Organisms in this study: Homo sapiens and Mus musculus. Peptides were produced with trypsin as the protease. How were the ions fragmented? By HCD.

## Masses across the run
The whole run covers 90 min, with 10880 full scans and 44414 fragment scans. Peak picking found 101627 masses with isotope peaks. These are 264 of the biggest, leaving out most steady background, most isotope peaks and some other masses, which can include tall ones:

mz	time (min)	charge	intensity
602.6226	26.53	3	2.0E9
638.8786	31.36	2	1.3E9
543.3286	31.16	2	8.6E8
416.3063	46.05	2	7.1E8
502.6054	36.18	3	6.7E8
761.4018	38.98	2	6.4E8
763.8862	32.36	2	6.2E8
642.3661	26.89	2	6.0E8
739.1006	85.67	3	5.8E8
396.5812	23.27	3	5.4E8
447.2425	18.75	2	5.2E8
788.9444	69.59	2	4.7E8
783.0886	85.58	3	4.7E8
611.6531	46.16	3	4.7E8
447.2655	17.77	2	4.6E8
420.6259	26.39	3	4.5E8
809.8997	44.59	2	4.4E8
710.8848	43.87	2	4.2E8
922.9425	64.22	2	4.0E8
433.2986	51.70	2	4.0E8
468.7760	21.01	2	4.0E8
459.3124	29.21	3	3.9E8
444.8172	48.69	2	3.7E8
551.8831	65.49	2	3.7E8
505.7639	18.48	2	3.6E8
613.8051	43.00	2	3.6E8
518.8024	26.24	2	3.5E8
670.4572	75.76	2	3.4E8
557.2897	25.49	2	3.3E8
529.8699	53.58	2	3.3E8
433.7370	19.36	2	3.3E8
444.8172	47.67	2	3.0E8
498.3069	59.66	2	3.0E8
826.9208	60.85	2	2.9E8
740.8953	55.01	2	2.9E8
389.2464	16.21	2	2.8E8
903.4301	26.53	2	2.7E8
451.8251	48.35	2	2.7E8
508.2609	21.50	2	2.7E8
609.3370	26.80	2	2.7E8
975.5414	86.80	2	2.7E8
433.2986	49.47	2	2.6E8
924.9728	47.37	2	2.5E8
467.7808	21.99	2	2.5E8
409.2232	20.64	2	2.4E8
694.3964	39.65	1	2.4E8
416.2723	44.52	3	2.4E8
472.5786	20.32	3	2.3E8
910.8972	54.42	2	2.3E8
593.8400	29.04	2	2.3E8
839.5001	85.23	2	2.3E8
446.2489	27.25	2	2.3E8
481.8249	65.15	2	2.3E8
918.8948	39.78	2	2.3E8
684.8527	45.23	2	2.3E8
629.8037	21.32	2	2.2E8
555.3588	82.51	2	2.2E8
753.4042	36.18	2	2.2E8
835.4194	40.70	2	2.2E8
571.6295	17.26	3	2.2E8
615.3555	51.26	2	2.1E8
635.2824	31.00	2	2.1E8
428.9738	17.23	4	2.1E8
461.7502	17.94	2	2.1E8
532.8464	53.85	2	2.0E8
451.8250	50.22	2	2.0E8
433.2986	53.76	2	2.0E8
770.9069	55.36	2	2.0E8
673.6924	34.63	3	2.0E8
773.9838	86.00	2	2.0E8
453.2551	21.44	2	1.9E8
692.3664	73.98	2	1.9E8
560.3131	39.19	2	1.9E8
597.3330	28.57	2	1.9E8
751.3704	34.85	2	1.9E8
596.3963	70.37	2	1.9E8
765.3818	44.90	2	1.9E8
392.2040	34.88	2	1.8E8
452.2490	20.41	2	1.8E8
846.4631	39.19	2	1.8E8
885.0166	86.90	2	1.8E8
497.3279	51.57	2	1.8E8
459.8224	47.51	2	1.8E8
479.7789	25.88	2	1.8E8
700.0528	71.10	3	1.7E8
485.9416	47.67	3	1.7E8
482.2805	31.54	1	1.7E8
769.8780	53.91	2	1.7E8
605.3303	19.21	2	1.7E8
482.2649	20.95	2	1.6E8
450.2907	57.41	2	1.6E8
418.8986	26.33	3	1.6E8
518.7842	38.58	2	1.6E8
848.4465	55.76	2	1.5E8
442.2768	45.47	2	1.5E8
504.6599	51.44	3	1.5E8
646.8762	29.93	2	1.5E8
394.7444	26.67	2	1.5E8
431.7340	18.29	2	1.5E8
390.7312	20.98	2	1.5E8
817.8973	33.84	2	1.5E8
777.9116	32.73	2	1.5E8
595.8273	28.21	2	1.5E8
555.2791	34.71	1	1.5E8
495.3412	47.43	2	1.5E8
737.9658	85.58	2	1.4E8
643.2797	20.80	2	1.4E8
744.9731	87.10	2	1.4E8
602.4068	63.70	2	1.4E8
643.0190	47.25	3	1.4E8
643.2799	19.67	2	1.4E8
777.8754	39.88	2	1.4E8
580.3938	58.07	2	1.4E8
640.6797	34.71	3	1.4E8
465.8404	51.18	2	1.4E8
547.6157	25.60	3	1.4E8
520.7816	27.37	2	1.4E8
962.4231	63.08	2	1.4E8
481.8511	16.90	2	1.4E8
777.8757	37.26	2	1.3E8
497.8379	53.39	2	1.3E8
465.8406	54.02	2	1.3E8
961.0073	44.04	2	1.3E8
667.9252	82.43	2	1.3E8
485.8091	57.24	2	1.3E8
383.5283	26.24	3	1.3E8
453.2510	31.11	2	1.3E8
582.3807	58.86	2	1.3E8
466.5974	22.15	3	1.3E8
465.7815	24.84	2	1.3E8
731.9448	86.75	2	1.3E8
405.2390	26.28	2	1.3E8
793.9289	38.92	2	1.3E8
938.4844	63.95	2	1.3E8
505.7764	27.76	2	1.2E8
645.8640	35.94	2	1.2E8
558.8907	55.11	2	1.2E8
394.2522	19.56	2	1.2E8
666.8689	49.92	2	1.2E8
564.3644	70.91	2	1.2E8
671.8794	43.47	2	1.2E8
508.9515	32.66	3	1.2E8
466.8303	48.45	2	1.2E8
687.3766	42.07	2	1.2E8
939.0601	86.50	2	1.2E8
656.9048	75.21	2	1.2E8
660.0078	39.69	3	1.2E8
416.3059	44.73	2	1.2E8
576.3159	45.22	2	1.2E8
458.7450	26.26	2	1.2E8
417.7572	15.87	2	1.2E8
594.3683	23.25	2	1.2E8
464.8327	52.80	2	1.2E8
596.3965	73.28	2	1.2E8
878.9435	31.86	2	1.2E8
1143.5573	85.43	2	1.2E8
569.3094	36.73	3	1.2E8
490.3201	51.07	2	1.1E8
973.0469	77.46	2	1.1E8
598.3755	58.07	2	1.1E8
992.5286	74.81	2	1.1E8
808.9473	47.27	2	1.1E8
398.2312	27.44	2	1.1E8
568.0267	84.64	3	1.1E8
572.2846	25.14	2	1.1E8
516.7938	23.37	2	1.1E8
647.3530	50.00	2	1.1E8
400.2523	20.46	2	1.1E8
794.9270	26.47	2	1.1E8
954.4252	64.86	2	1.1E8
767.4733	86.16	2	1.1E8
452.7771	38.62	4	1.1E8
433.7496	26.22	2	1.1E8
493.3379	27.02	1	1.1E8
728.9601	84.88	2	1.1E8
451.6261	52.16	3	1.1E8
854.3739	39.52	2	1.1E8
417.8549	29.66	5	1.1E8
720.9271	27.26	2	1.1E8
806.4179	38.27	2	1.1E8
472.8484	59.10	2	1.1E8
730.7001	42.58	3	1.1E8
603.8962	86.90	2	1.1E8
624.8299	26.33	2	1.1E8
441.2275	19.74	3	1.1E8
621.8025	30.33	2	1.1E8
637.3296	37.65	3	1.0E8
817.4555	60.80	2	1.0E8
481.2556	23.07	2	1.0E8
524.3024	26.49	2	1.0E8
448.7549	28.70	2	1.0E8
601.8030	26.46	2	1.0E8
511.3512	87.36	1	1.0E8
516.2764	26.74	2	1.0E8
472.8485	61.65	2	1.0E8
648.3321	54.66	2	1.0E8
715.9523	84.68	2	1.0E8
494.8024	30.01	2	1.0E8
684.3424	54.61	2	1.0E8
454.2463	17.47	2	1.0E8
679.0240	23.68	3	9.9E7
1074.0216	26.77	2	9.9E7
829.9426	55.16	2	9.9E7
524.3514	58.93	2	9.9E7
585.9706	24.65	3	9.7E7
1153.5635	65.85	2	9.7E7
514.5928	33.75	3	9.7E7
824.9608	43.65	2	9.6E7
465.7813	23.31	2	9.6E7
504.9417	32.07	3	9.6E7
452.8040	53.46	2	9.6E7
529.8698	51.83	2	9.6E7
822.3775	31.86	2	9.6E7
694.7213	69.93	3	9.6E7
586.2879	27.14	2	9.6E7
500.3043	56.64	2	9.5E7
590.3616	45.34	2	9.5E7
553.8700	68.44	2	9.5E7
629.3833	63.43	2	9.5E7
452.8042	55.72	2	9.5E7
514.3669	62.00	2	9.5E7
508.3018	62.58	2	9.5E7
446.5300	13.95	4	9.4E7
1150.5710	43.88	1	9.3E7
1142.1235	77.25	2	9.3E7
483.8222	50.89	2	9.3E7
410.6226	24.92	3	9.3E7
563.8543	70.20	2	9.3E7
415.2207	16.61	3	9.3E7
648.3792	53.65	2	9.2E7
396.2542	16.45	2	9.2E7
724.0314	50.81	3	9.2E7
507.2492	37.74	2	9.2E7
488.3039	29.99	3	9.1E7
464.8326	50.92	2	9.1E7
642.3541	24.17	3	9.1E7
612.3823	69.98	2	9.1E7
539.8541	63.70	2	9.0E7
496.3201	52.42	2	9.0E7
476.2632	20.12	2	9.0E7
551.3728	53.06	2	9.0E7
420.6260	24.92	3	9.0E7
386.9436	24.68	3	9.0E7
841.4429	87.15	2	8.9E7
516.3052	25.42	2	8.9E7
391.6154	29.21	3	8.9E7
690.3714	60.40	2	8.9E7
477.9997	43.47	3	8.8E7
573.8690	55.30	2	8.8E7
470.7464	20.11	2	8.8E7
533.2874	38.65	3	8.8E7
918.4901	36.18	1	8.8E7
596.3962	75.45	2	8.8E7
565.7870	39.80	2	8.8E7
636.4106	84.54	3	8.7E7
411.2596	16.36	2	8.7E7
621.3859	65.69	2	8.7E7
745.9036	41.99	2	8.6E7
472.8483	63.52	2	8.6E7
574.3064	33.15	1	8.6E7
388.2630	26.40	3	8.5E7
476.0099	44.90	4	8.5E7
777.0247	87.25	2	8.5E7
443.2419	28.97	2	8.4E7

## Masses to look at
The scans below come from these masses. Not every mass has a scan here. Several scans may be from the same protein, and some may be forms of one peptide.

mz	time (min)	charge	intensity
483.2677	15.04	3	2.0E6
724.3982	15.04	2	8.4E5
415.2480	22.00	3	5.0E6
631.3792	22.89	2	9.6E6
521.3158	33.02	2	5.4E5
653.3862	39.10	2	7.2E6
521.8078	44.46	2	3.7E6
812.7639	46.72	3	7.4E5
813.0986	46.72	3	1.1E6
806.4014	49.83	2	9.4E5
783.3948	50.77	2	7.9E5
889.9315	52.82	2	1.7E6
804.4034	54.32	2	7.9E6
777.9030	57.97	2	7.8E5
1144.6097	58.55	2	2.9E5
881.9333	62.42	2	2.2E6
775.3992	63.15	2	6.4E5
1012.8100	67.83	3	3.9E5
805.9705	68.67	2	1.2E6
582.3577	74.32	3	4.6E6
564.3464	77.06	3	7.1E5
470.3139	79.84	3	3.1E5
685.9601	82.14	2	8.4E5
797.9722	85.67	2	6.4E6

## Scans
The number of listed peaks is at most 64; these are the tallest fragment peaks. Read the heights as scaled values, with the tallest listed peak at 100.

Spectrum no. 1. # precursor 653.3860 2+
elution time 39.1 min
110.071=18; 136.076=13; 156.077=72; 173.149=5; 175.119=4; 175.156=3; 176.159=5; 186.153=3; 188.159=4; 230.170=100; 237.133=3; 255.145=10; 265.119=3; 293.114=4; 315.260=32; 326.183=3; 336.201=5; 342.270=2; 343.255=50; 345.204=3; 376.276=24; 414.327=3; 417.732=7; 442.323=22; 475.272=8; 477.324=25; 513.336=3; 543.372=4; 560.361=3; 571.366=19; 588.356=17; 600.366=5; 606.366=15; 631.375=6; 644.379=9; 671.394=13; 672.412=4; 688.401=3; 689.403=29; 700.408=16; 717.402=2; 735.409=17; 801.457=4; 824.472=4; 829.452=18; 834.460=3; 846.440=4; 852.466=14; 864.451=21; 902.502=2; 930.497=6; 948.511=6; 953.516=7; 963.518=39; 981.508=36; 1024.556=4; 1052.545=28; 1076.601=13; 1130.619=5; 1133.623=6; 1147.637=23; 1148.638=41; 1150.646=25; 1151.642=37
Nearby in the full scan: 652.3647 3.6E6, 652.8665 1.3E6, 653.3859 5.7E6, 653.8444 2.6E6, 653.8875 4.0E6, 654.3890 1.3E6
Candidates, best first:
  (tmt)-IVEEETK(tmt) | very strong, 99%
From: Microfibrillar-associated protein 1A (Mfap1a, C0HKD8) (or a close relative)
Annotation:
cleaved tag 230.17
a1 315.26
b1 343.26
y1 376.28
a2 414.33
b2 442.32
y2 477.32
a3 543.37
b3 571.37
y3-18 588.36
y3 606.37
prec-18(2+) 644.38
a4 672.41
b4 700.41
y4-18 717.40
y4 735.41
a5 801.46
b5 829.45
y5-18 846.44
y5 864.45
a6 902.50
b6 930.50
y6 963.52

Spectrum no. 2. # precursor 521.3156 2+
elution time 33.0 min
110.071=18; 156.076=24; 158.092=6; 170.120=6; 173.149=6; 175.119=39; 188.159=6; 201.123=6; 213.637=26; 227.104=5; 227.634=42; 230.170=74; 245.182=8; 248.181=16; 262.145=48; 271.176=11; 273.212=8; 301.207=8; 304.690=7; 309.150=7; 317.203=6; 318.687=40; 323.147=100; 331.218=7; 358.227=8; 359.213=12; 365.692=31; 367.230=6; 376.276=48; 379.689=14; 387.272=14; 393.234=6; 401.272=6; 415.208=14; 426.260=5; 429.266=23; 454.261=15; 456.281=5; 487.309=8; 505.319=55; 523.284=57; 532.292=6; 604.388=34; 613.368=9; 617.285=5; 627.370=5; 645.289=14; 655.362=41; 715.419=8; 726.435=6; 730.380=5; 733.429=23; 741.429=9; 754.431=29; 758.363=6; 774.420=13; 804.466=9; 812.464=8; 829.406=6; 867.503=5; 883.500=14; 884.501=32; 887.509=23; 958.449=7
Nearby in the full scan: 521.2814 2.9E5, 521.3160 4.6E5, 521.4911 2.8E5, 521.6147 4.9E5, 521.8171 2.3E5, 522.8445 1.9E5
Candidates, best first:
  (tmt)-AGAPEVIR | strong, 95%
From: Peroxisome biogenesis factor 10 (Pex10, B1AUE5)
Annotation:
y1-17 158.09
y1 175.12
cleaved tag 230.17
y2-17 271.18
a1 273.21
b1 301.21
b2 358.23
y3 387.27
a3 401.27
b3 429.27
y5 613.37
a5 627.37
b5 655.36
a6 726.44
y7 741.43
b6 754.43

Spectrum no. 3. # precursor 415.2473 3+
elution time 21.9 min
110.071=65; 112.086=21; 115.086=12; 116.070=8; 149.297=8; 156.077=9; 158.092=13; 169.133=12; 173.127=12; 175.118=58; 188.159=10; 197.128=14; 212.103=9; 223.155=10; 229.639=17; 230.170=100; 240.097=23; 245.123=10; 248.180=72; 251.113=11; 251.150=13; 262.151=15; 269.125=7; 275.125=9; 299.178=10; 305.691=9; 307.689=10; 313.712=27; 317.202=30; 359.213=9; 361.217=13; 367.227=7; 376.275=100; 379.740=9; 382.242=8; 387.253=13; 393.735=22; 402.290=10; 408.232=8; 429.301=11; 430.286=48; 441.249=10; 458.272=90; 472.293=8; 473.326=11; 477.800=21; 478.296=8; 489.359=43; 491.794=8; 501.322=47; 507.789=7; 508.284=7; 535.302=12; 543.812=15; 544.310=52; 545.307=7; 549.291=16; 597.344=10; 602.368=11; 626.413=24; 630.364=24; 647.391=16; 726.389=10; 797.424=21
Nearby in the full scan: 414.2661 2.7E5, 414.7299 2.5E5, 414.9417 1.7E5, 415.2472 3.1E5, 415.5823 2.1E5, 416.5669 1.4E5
Candidates, best first:
  (tmt)-SLAERPVSR | very strong, 99%
From: Nucleolar pre-ribosomal-associated protein 1 (Urb1, Q571H0)
Annotation:
imm. R-17 112.09
y1-17 158.09
y1 175.12
y4(2+) 229.64
cleaved tag 230.17
y2-17 245.12
y2 262.15
y5-17(2+) 299.18
y5(2+) 307.69
b1 317.20
y3 361.22
b5(2+) 393.74
a2 402.29
b2 430.29
y4-17 441.25
y4 458.27
a3 473.33
b7(2+) 491.79
b3 501.32
y5-17 597.34
a4 602.37
b4 630.36
y6-17 726.39
y7-17 797.42

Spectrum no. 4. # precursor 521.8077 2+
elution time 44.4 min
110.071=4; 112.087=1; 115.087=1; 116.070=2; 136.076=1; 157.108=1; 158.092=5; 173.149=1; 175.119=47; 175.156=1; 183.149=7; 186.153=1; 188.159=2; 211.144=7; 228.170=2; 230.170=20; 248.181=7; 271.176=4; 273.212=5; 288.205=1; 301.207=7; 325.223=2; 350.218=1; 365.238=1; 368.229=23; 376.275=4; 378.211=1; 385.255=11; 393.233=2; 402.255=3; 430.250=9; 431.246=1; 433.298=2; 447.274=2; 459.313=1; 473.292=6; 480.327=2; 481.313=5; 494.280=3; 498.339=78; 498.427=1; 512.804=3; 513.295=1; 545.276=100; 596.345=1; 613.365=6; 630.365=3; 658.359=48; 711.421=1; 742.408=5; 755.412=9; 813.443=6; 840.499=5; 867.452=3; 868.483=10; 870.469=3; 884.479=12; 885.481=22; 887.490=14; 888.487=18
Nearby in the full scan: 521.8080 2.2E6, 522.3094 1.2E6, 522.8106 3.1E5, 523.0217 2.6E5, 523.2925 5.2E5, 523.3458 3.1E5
Candidates, best first:
  (tmt)-AEDLPLR | moderate, 80%
  (tmt)-AEDIPLR | very weak, 15%
The I/L forms fit the peaks equally well.
From: Extended synaptotagmin-1 (Esyt1, Q3U7R1) (or a close relative)
Annotation, assuming the first:
imm. R-17 112.09
y1-18 157.11
y1-17 158.09
y1 175.12
internal-LP-28 183.15
internal-LP 211.14
cleaved tag 230.17
y2-17 271.18
a1 273.21
y2 288.21
b1 301.21
y3-17 368.23
y3 385.26
a2 402.26
b2 430.25
y4-18 480.33
y4-17 481.31
y4 498.34
prec-18(2+) 512.80
prec-17(2+) 513.30
b3 545.28
y5 613.37
a4 630.37
b4 658.36
y6 742.41
b5 755.41

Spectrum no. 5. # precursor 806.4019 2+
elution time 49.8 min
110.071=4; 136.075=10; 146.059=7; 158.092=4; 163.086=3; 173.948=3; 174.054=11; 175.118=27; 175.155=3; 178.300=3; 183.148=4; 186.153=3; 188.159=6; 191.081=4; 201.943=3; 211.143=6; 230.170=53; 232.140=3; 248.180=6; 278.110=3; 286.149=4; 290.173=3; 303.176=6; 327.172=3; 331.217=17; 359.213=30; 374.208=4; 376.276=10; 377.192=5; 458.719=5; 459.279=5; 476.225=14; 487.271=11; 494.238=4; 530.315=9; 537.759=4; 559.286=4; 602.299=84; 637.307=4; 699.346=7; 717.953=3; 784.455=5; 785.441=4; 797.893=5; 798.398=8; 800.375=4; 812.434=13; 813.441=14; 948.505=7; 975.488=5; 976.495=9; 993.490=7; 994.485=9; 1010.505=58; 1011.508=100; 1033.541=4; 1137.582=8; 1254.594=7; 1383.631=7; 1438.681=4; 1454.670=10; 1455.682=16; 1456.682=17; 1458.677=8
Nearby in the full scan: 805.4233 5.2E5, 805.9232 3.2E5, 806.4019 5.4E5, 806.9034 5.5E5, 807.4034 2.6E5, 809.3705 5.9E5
Candidates, best first:
  (tmt)-EQDPLYGSW(kyn)QR | strong, 90%
From: Major facilitator superfamily domain-containing protein 10 (Mfsd10, Q9D2V8)
Annotation:
imm. Y 136.08
y1-17 158.09
y1 175.12
internal-PL-28 183.15
internal-PL 211.14
cleaved tag 230.17
y2-17 286.15
y2 303.18
a1 331.22
b1 359.21
internal-PLY 374.21
a2 459.28
y3-17 476.23
b2 487.27
b3 602.30
y5 637.31
b4 699.35
prec-17(2+) 797.89
prec-17(2+) 13C 798.40
y6 800.38
b5 812.43
b6 975.49
y8-17 993.49
y8-17 13C 994.49
y8 1010.51

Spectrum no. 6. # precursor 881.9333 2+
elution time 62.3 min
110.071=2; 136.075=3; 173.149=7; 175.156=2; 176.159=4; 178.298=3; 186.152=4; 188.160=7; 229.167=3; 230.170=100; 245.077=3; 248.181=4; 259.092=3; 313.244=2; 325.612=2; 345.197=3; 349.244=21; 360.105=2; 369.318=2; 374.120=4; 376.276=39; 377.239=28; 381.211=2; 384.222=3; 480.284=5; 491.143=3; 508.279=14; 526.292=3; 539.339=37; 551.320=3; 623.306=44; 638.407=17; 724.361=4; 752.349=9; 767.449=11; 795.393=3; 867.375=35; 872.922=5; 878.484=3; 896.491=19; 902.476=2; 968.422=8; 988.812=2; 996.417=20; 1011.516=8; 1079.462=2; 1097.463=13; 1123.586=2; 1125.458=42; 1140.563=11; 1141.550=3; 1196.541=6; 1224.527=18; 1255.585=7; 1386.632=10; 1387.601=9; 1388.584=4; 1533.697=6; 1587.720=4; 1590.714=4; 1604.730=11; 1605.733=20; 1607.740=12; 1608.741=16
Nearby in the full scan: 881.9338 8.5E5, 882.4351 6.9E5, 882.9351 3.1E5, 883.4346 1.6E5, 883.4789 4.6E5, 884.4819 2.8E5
Candidates, best first:
  (tmt)-FMDEDEEVYK(tmt) | very strong, 99%
From: Microfibrillar-associated protein 1A (Mfap1a, C0HKD8) (or a close relative)
Annotation:
imm. Y 136.08
cleaved tag 230.17
internal-DE 245.08
internal-EE 259.09
a1 349.24
internal-DED 360.11
internal-EDE 374.12
y1 376.28
b1 377.24
a2 480.28
internal-MDED 491.14
b2 508.28
y2 539.34
b3 623.31
y3 638.41
b4 752.35
y4 767.45
b5 867.38
prec-18(2+) 872.92
y5-18 878.48
y5 896.49
a6 968.42
b6 996.42
y6 1011.52
a7 1097.46
b7 1125.46
y7 1140.56
a8 1196.54
b8 1224.53
y8 1255.59
y9 1386.63
b9 1387.60

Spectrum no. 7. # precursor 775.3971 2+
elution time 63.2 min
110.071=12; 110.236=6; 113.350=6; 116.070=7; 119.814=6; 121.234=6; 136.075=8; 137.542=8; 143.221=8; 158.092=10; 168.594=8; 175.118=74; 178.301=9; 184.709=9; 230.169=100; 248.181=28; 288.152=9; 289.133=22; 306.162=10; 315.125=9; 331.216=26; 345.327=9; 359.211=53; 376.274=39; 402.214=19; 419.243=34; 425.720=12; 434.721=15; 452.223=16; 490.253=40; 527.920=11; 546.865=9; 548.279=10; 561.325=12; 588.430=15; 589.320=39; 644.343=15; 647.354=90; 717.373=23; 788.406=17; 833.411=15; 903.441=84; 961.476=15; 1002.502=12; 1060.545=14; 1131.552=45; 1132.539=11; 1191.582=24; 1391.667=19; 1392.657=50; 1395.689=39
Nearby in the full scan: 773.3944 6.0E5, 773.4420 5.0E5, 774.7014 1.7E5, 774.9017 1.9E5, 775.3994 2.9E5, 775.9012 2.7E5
Candidates, best first:
  (tmt)-EMVQADVELMR | very strong, 99%
From: GDP-mannose 4,6 dehydratase (Gmds, Q8K0C9)
Annotation:
y1-17 158.09
y1 175.12
cleaved tag 230.17
y2-17 289.13
y2 306.16
a1 331.22
b1 359.21
y3-17 402.21
y3 419.24
b2 490.25
y4 548.28
a3 561.33
b3 589.32
y5 647.35
b4 717.37
b5 788.41
y7 833.41
b6 903.44
y8 961.48
b7 1002.50
y9 1060.55
b8 1131.55
y10 1191.58

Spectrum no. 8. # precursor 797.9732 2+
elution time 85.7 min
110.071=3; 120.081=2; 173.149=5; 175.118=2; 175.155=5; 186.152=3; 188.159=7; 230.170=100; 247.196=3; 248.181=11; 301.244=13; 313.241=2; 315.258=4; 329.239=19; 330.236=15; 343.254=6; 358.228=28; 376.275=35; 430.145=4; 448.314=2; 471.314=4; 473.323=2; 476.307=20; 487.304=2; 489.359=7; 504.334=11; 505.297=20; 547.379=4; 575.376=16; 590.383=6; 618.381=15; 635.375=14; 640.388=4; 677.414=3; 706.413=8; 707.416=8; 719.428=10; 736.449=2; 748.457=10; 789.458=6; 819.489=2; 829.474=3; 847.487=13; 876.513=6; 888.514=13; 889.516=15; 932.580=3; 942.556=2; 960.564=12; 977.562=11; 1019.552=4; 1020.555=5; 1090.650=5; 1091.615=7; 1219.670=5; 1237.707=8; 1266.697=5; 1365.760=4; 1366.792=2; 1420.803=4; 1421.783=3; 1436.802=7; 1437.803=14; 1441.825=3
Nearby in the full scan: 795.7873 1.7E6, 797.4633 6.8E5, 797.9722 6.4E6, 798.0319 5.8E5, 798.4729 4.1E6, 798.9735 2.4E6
Candidates, best first:
  (tmt)-QFLTQLMQK(tmt) | very strong, 99%
From: Splicing factor 3A subunit 1 (Sf3a1, Q8K4Z5)
Annotation:
imm. F 120.08
cleaved tag 230.17
a1 330.24
b1 358.23
y1 376.28
y2-17 487.30
y2 504.33
b2 505.30
a3 590.38
b3 618.38
y3 635.38
b4 719.43
y4 748.46
prec-17(2+) 789.46
a5 819.49
b5-18 829.47
b5 847.49
y5 876.51
a6 932.58
b6-18 942.56
b6 960.56
y6 977.56
y7 1090.65
b7 1091.62
b8 1219.67
y8 1237.71

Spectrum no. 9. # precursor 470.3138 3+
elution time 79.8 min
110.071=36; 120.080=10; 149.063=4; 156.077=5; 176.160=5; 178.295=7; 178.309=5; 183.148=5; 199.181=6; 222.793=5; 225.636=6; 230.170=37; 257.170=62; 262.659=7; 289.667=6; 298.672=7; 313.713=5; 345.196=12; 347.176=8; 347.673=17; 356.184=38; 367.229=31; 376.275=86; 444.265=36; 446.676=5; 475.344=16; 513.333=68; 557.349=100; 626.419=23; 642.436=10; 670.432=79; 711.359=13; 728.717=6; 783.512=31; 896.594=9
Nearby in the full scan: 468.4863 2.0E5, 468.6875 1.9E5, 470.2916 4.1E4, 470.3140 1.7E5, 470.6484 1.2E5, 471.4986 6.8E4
Candidates, best first:
  (tmt)-DVLILLHK(tmt) | very strong, 99%
From: Nucleolar pre-ribosomal-associated protein 1 (Urb1, Q571H0)
Annotation:
imm. H 110.07
cleaved tag 230.17
y2(2+) 257.17
y3(2+) 313.71
b1 345.20
y1 376.28
b2 444.27
y2 513.33
b3 557.35
y3 626.42
a4 642.44
b4 670.43
b5 783.51
b6 896.59

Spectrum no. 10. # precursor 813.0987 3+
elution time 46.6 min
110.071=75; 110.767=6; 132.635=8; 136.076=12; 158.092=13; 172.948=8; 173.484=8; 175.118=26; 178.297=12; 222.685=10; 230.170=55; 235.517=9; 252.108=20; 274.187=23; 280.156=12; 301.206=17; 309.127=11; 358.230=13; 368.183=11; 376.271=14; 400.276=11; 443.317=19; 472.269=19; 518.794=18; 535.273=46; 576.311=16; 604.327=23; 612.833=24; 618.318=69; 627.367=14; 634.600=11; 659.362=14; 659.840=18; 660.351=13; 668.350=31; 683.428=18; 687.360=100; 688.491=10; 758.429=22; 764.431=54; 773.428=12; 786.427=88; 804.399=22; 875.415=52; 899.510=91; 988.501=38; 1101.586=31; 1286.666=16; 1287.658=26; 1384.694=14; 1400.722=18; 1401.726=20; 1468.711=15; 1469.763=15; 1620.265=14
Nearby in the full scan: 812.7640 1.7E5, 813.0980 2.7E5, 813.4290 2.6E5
Candidates, best first:
  (tmt)-QNSQVLHNGQLIAADSQEVR as its M+1 isotope | very strong, 99%
From: Zinc finger CCHC domain-containing protein 9 (Zcchc9, Q8R1J3)
Annotation:
imm. H 110.07
y1-17 158.09
y1 175.12
cleaved tag 230.17
internal-HN 252.11
y2 274.19
b1 358.23
b2 472.27
b7(2+) 518.79
b9(2+) 604.33
y5 618.32
a4 659.36
b10-17(2+) 659.84
b10(2+) 668.35
b4 687.36
a5 758.43
b5 786.43
y8 875.42
b6 899.51
y9 988.50
y10 1101.59
y12 1286.67
y12 13C 1287.66
y13 1400.72
y13 13C 1401.73

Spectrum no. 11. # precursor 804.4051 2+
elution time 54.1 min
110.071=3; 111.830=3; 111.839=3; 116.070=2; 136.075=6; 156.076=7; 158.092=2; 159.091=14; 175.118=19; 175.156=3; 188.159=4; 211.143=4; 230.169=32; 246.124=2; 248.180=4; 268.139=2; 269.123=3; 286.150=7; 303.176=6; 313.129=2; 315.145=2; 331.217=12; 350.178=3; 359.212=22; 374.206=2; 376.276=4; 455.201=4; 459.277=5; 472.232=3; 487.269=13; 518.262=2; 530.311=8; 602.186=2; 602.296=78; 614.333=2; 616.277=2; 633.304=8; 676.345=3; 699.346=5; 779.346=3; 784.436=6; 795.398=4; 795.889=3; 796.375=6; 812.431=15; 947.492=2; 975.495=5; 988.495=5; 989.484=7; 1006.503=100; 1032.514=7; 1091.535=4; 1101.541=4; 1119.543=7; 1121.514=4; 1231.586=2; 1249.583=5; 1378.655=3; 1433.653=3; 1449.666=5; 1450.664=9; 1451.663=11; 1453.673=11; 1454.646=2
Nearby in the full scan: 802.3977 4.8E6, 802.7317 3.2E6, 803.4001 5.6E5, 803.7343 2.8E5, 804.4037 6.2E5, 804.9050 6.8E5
Relative to scan 5, this peptide measures about 3.99 Da lighter. Shared peaks include that scan's b1, b2, b3, b4, b5, b6, y1 and y2. Shifted by that mass: that scan's y5 to 633.30, y6 to 796.38, y8 to 1006.50.
Candidates, best first:
  (tmt)-EQDPLYGSWQR | very strong, 99%
From: Major facilitator superfamily domain-containing protein 10 (Mfsd10, Q9D2V8)
Annotation:
imm. Y 136.08
y1-17 158.09
imm. W 159.09
y1 175.12
internal-PL 211.14
cleaved tag 230.17
y2-17 286.15
y2 303.18
internal-WQ 315.15
a1 331.22
b1 359.21
internal-PLY 374.21
a2 459.28
y3-17 472.23
b2 487.27
internal-PLYGS 518.26
b3 602.30
y5-17 616.28
y5 633.30
b4 699.35
y6-17 779.35
a5 784.44
prec-18(2+) 795.40
prec-17(2+) 795.89
y6 796.38
b5 812.43
b6 975.50
y8-18 988.50
y8-17 989.48
y8 1006.50
b7 1032.51
b8-18 1101.54
b8 1119.54
y10-18 1231.59
y10 1249.58

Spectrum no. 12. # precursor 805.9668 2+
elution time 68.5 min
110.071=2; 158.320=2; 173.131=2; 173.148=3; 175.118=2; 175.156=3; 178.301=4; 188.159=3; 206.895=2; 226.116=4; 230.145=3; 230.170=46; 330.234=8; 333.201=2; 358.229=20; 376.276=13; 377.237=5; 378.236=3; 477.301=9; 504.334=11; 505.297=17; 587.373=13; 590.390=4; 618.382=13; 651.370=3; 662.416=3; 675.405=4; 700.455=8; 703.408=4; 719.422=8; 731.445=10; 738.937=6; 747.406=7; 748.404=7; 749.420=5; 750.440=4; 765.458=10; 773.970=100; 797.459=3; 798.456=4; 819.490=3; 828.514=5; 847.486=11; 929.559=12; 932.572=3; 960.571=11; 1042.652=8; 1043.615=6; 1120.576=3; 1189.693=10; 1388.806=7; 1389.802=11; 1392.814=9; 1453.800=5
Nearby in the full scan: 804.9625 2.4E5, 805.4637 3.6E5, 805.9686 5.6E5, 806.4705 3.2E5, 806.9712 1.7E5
Compared with scan 8, this peptide measures about 15.99 Da heavier. The peaks in common include that scan's b1, b2, b3, b4, b5, b6, y1 and y2. Shifted by that mass: that scan's y3 to 651.37.
Candidates, best first:
  (tmt)-QFLTQLM(ox)QK(tmt) | very strong, 99%
From: Splicing factor 3A subunit 1 (Sf3a1, Q8K4Z5)
Annotation:
cleaved tag 230.17
a1 330.23
b1 358.23
y1 376.28
a2 477.30
y2 504.33
b2 505.30
y3-64 587.37
a3 590.39
b3 618.38
y3 651.37
y4-64 700.46
b4 719.42
prec-64(2+) 773.97
prec-17(2+) 797.46
a5 819.49
y5-64 828.51
b5 847.49
y6-64 929.56
a6 932.57
b6 960.57
y7-64 1042.65
b7-64 1043.62

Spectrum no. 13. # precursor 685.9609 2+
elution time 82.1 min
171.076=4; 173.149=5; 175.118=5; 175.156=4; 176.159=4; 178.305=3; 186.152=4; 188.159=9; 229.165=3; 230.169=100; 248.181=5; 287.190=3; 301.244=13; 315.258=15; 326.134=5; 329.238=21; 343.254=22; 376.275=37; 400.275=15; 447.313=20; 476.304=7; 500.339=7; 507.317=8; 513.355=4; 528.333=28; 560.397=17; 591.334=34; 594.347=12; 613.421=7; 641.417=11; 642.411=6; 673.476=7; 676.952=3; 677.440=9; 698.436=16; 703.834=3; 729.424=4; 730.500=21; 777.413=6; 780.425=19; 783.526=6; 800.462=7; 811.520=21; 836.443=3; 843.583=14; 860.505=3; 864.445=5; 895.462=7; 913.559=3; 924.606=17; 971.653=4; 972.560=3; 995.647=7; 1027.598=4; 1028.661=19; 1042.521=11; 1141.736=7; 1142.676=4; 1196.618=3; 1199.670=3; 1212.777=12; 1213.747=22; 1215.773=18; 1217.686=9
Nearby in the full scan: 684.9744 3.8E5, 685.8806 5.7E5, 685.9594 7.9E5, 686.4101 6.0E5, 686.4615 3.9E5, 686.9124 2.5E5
Candidates, best first:
  (tmt)-LGQLGLLAK(tmt) | very strong, 99%
From: Nucleolar pre-ribosomal-associated protein 1 (Urb1, Q571H0)
Annotation:
cleaved tag 230.17
a1 315.26
b1 343.25
y1 376.28
b2 400.28
y2 447.31
a3 500.34
b3 528.33
y3 560.40
a4 613.42
b4 641.42
y4 673.48
prec-18(2+) 676.95
prec-17(2+) 677.44
b5 698.44
y5 730.50
a6 783.53
b6 811.52
y6 843.58
b7 924.61
y7 971.65
b8 995.65
y8 1028.66
Probably co-isolated: (tmt)-VFDWSMK(tmt), charge 2, m/z 685.88; its peaks: b2 476.30, y2 507.32, b3 591.33, y3 594.35, b4 777.41, y4 780.43, b5 864.45, y6 1042.52

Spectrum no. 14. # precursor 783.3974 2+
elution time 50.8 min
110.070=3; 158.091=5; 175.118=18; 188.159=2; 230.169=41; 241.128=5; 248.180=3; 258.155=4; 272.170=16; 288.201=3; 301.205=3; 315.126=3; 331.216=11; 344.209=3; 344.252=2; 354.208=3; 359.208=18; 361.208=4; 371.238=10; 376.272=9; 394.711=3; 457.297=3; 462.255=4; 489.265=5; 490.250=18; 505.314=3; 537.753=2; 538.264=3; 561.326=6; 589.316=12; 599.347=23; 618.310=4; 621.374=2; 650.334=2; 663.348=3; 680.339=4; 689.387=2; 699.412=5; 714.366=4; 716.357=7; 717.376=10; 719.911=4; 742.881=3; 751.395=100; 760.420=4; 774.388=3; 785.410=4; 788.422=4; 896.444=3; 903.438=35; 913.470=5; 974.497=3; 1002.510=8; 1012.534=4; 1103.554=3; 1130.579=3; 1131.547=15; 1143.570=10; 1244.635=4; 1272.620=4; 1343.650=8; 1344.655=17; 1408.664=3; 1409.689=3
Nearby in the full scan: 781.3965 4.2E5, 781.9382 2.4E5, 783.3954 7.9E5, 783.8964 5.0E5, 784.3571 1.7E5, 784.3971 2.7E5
Compared with scan 7, the neutral mass is about 16.00 Da heavier. Recurring here: that scan's b2, b3, b4, b5, b6, b7, b8 and y1. Moved by the same mass: scan 7's y5 to 663.35.
Candidates, best first:
  (tmt)-EMVQADVELM(ox)R | very strong, 99%
From: GDP-mannose 4,6 dehydratase (Gmds, Q8K0C9)
Annotation:
y1-17 158.09
y1 175.12
cleaved tag 230.17
y2-64 258.16
internal-QAD 315.13
a1 331.22
b1 359.21
y3-64 371.24
a2 462.26
b2 490.25
a3 561.33
b3 589.32
y5-64 599.35
y5 663.35
b4 717.38
prec-64(2+) 751.40
a5 760.42
prec-18(2+) 774.39
y7-64 785.41
b5 788.42
b6 903.44
y8-64 913.47
b7 1002.51
y9-64 1012.53
a8 1103.55
b8 1131.55
y10-64 1143.57
b9 1244.64

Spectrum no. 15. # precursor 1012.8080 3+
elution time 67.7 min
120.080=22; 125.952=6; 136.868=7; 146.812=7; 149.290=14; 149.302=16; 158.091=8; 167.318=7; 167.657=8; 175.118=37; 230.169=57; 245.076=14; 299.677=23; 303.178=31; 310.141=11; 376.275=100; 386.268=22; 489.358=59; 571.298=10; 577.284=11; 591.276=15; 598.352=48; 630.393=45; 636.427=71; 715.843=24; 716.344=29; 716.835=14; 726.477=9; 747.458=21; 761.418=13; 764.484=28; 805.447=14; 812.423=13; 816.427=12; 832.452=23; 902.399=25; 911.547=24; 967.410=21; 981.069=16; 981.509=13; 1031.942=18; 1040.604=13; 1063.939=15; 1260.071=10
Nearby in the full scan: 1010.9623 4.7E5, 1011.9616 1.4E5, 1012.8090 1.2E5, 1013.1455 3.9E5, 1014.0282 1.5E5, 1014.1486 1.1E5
Candidates, best first:
  (tmt)-RPDYAPM(ox)ESSDEEDEEFQFIK(tmt) | very strong, 99%
From: Microfibrillar-associated protein 1A (Mfap1a, C0HKD8) (or a close relative)
Annotation:
imm. F 120.08
cleaved tag 230.17
internal-DE 245.08
b3(2+) 299.68
y1 376.28
b1 386.27
y2 489.36
b3 598.35
y3 636.43
y4-17 747.46
b4 761.42
y4 764.48
b5 832.45
y5 911.55
y6 1040.60

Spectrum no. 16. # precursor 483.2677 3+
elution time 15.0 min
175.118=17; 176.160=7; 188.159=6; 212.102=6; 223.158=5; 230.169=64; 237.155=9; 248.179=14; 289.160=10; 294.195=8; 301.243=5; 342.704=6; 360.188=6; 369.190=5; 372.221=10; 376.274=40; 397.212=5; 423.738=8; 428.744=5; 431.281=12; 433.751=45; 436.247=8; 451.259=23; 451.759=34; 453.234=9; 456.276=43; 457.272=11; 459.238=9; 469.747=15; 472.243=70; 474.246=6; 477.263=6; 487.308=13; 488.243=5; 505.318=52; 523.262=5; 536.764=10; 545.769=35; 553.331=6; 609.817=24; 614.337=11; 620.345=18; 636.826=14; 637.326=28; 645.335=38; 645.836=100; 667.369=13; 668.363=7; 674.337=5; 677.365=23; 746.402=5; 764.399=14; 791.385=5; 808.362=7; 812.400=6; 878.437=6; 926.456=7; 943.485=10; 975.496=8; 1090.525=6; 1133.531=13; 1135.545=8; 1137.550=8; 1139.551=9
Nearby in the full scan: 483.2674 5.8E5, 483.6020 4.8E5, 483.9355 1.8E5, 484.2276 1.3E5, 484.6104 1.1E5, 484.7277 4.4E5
Candidates, best first:
  (tmt)-SRPNSGDEK(tmt) | very strong, 99%
From: Cytokine-like nuclear factor N-PAC (Glyr1, Q922P9)
Annotation:
cleaved tag 230.17
b2(2+) 237.16
b4(2+) 342.70
y1 376.27
b2-17 456.28
b7(2+) 472.24
prec-18(3+) 477.26
y2-18 487.31
y2 505.32
b8(2+) 536.76
b3-17 553.33
y3 620.35
b4-17 667.37
y4 677.37
y5 764.40
y6 878.44
b7-17 926.46
b7 943.49
y7 975.50

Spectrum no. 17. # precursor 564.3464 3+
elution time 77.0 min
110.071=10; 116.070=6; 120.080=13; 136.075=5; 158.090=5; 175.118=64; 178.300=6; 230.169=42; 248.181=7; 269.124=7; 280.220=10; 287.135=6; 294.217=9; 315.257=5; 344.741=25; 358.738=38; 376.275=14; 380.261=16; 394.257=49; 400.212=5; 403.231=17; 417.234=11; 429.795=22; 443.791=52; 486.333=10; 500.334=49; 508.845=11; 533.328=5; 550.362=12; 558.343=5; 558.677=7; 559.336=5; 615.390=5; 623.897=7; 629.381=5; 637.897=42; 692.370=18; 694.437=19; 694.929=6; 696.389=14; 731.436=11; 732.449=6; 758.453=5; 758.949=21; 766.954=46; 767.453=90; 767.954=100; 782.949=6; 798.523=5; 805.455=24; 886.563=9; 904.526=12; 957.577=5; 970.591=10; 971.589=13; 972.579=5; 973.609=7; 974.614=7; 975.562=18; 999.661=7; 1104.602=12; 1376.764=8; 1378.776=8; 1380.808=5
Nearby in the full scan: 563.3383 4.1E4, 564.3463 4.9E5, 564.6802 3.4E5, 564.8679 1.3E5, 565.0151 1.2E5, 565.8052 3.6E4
Candidates, best first:
  (tmt)-K(tmt)EAVIQFLER | very strong, 99%
From: Nucleolar pre-ribosomal-associated protein 1 (Urb1, Q571H0)
Annotation:
imm. F 120.08
y1-17 158.09
y1 175.12
cleaved tag 230.17
y2-17 287.14
b1(2+) 294.22
b2(2+) 358.74
b3(2+) 394.26
y6(2+) 403.23
b4(2+) 443.79
b5(2+) 500.33
prec-18(3+) 558.34
prec-17(3+) 558.68
b7-17(2+) 629.38
b7(2+) 637.90
y5 692.37
b8(2+) 694.44
y6 805.46
y7 904.53
y8 975.56
b5 999.66
y9 1104.60

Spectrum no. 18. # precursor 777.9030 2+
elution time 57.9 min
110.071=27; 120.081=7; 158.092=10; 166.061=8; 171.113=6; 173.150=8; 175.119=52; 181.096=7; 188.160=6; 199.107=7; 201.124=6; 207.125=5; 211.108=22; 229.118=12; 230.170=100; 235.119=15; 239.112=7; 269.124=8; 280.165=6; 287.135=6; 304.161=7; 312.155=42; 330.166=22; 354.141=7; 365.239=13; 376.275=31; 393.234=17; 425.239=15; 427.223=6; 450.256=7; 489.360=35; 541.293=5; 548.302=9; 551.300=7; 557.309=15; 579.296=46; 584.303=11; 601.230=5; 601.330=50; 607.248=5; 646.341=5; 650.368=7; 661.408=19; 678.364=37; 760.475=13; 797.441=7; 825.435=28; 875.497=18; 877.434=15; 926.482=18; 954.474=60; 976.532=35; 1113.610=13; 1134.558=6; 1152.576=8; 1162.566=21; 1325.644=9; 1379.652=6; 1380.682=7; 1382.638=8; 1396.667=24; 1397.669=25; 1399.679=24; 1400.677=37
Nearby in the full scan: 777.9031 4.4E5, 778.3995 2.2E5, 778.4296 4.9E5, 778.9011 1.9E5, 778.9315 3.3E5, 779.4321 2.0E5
Candidates, best first:
  (tmt)-YGEVFEPTVER | very strong, 99%
From: Tyrosine-protein kinase receptor UFO (Axl, Q00993)
Annotation:
imm. F 120.08
y1-17 158.09
y1 175.12
cleaved tag 230.17
y2-17 287.14
y2 304.16
internal-TVE-18 312.16
internal-TVE 330.17
a1 365.24
b1 393.23
b2 450.26
a3 551.30
b3 579.30
y5-17 584.30
y5 601.33
a4 650.37
b4 678.36
a5 797.44
b5 825.44
y7 877.43
a6 926.48
b6 954.47
b8-18 1134.56
b8 1152.58
y10 1162.57
b10 1380.68

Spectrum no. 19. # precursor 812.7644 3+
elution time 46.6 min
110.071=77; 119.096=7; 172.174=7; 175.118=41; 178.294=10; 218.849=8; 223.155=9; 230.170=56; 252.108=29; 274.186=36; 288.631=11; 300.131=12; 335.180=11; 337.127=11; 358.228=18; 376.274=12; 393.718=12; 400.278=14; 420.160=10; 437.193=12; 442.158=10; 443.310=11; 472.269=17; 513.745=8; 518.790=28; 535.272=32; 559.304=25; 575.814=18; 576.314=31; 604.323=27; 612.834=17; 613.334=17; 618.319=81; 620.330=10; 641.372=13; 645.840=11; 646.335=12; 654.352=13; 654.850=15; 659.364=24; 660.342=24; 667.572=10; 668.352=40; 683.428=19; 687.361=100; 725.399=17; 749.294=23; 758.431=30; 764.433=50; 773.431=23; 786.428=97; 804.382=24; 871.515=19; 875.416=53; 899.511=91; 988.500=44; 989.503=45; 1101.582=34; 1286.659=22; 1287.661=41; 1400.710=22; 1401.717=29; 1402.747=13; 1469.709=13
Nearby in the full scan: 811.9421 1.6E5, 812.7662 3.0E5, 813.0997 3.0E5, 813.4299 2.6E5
Candidates, best first:
  (tmt)-QNSQVLHNGQLIAADSQEVR | very strong, 99%
From: Zinc finger CCHC domain-containing protein 9 (Zcchc9, Q8R1J3)
Annotation:
imm. H 110.07
y1 175.12
cleaved tag 230.17
internal-HN 252.11
y2 274.19
internal-NGQ 300.13
b1 358.23
b2 472.27
b7(2+) 518.79
b3 559.30
b8(2+) 575.81
b9(2+) 604.32
y5 618.32
a4 659.36
b10(2+) 668.35
b4 687.36
a5 758.43
b5 786.43
y7 804.38
a6 871.52
y8 875.42
b6 899.51
y9 988.50
y9 13C 989.50
y10 1101.58
y12 1286.66
y13 1400.71
y13 13C 1401.72

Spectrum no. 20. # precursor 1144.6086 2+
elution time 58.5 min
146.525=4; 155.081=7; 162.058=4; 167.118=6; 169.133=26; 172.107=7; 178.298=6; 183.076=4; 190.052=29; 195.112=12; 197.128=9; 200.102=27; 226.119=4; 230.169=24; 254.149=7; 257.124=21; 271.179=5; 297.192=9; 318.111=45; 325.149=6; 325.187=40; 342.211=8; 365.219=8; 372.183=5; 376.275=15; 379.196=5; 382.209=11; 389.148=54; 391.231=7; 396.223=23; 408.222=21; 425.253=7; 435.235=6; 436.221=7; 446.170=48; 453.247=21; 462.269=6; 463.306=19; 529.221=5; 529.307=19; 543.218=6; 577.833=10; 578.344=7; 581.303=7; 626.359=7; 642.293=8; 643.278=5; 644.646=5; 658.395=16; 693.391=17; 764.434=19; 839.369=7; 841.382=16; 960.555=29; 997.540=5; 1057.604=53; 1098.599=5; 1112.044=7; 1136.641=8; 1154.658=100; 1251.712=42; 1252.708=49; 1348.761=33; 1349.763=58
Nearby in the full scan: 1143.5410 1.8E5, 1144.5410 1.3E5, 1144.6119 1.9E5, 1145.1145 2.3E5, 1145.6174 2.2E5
Candidates, best first:
  (ac)-M(ox)QAGPVQAVPPPPPVATESK(tmt) | very strong, 99%
From: Splicing factor 3A subunit 1 (Sf3a1, Q8K4Z5)
Annotation:
internal-GP 155.08
a1 162.06
internal-PP-28 167.12
internal-PV-28 169.13
internal-QA-28 172.11
b1 190.05
internal-PP 195.11
internal-PV 197.13
internal-QA 200.10
internal-AGP 226.12
cleaved tag 230.17
internal-GPV 254.15
internal-QAG 257.12
b2 318.11
b3-64 325.15
internal-PVQ 325.19
internal-AVPP 365.22
y1 376.28
internal-GPVQ 382.21
b3 389.15
internal-VPPP 391.23
internal-PVQA 396.22
b4 446.17
internal-PPPVA 462.27
y2 463.31
b5 543.22
y10(2+) 626.36
b6 642.29
y4 693.39
y5 764.43
b8 841.38
y7 960.56
y8 1057.60
y9-18 1136.64
y9 1154.66
y10 1251.71
y10 13C 1252.71
y11 1348.76

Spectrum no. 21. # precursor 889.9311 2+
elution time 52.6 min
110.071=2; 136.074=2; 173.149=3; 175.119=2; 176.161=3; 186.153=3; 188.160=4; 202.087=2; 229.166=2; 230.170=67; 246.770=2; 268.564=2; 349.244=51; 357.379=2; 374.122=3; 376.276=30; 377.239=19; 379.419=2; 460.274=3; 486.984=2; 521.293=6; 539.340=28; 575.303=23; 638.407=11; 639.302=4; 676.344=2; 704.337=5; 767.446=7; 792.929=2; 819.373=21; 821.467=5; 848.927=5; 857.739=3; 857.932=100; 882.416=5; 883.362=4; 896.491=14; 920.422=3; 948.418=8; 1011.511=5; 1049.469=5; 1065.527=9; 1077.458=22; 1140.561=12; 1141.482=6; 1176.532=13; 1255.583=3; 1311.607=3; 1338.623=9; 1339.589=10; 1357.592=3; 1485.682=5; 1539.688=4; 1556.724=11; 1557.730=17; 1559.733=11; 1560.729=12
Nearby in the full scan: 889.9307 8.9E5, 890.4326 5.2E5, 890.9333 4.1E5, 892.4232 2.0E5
Compared with scan 6, the neutral mass is about 16.00 Da heavier. Shared peaks include scan 6's y1, y2, y3, y4, y5, y6, y7 and y8. Shifted by that mass: that scan's b3 to 639.30, b5 to 883.36.
Candidates, best first:
  (tmt)-FM(ox)DEDEEVYK(tmt) | very strong, 99%
From: Microfibrillar-associated protein 1A (Mfap1a, C0HKD8) (or a close relative)
Annotation:
imm. Y 136.07
cleaved tag 230.17
a1 349.24
internal-EDE 374.12
y1 376.28
b1 377.24
b2-64 460.27
y2 539.34
b3-64 575.30
y3 638.41
b3 639.30
y4 767.45
b5-64 819.37
prec-64(2+) 857.93
b5 883.36
y5 896.49
b6-64 948.42
y6 1011.51
b7-64 1077.46
y7 1140.56
b8-64 1176.53
y8 1255.58
y9-64 1338.62
b9-64 1339.59

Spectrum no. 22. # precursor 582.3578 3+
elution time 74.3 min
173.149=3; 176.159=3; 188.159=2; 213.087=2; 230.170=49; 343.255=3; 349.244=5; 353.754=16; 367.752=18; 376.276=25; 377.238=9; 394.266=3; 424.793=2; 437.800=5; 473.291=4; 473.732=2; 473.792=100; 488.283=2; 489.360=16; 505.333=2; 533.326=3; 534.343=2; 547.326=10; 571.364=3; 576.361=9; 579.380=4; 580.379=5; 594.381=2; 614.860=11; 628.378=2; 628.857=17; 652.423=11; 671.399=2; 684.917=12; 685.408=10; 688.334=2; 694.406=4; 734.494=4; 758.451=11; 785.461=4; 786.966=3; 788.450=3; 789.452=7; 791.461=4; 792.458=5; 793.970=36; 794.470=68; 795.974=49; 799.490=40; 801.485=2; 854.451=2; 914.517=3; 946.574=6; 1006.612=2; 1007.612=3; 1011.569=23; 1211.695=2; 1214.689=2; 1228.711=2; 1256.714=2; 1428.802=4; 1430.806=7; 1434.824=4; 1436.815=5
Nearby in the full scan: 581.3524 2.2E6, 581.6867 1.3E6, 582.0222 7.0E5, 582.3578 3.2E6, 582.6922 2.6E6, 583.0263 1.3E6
Candidates, best first:
  (tmt)-FK(tmt)PDFYLK(tmt) | very strong, 99%
From: Cytokine-like nuclear factor N-PAC (Glyr1, Q922P9)
Annotation:
internal-PD 213.09
cleaved tag 230.17
a1 349.24
b2(2+) 367.75
y1 376.28
b1 377.24
b4(2+) 473.79
y2 489.36
b5(2+) 547.33
b6(2+) 628.86
y3 652.42
y7(2+) 684.92
b2 734.49
y4 799.49
y5 914.52
b4 946.57
y6 1011.57
a6 1228.71
b6 1256.71

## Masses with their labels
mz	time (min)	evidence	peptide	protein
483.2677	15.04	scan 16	(tmt)-SRPNSGDEK(tmt)	Glyr1
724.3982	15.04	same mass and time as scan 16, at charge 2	(tmt)-SRPNSGDEK(tmt)	Glyr1
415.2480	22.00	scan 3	(tmt)-SLAERPVSR	Urb1
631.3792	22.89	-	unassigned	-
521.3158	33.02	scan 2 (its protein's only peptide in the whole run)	(tmt)-AGAPEVIR	Pex10 (rests on one peptide)
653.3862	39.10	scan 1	(tmt)-IVEEETK(tmt)	Mfap1a (or a close relative)
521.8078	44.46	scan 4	(tmt)-AEDLPLR (I or L uncertain)	Esyt1 (or a close relative)
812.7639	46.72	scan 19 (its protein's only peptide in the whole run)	(tmt)-QNSQVLHNGQLIAADSQEVR	Zcchc9 (rests on one peptide)
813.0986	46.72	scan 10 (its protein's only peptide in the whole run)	(tmt)-QNSQVLHNGQLIAADSQEVR as its M+1 isotope	Zcchc9 (rests on one peptide)
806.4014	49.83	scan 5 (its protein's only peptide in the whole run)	(tmt)-EQDPLYGSW(kyn)QR	Mfsd10 (rests on one peptide)
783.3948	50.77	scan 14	(tmt)-EMVQADVELM(ox)R	Gmds
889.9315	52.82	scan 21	(tmt)-FM(ox)DEDEEVYK(tmt)	Mfap1a (or a close relative)
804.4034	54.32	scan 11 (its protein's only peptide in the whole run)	(tmt)-EQDPLYGSWQR	Mfsd10 (rests on one peptide)
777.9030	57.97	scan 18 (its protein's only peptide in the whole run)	(tmt)-YGEVFEPTVER	Axl (rests on one peptide)
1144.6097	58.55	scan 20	(ac)-M(ox)QAGPVQAVPPPPPVATESK(tmt)	Sf3a1
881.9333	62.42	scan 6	(tmt)-FMDEDEEVYK(tmt)	Mfap1a (or a close relative)
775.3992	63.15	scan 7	(tmt)-EMVQADVELMR	Gmds
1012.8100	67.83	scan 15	(tmt)-RPDYAPM(ox)ESSDEEDEEFQFIK(tmt)	Mfap1a (or a close relative)
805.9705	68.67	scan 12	(tmt)-QFLTQLM(ox)QK(tmt)	Sf3a1
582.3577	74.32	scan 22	(tmt)-FK(tmt)PDFYLK(tmt)	Glyr1
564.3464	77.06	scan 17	(tmt)-K(tmt)EAVIQFLER	Urb1
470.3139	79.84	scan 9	(tmt)-DVLILLHK(tmt)	Urb1
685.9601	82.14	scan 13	(tmt)-LGQLGLLAK(tmt)	Urb1
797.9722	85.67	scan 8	(tmt)-QFLTQLMQK(tmt)	Sf3a1

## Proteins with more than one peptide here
- Scans 1, 6, 15 and 21: 3 peptides of Microfibrillar-associated protein 1A (Mfap1a, C0HKD8). These scans cover residues 44-64, 243-249 and 348-357 of its 439 residues. Each could also come from a close relative.
- Scans 3, 9, 13 and 17: 4 peptides of Nucleolar pre-ribosomal-associated protein 1 (Urb1, Q571H0). These scans cover residues 693-702, 1065-1073, 1976-1983 and 2106-2114 of its 2274 residues.
- Scans 8, 12 and 20: 2 peptides of Splicing factor 3A subunit 1 (Sf3a1, Q8K4Z5). These scans cover residues 1-20 and 180-188 of its 791 residues.
- Scans 16 and 22: 2 peptides of Cytokine-like nuclear factor N-PAC (Glyr1, Q922P9). These scans cover residues 118-126 and 487-494 of its 546 residues.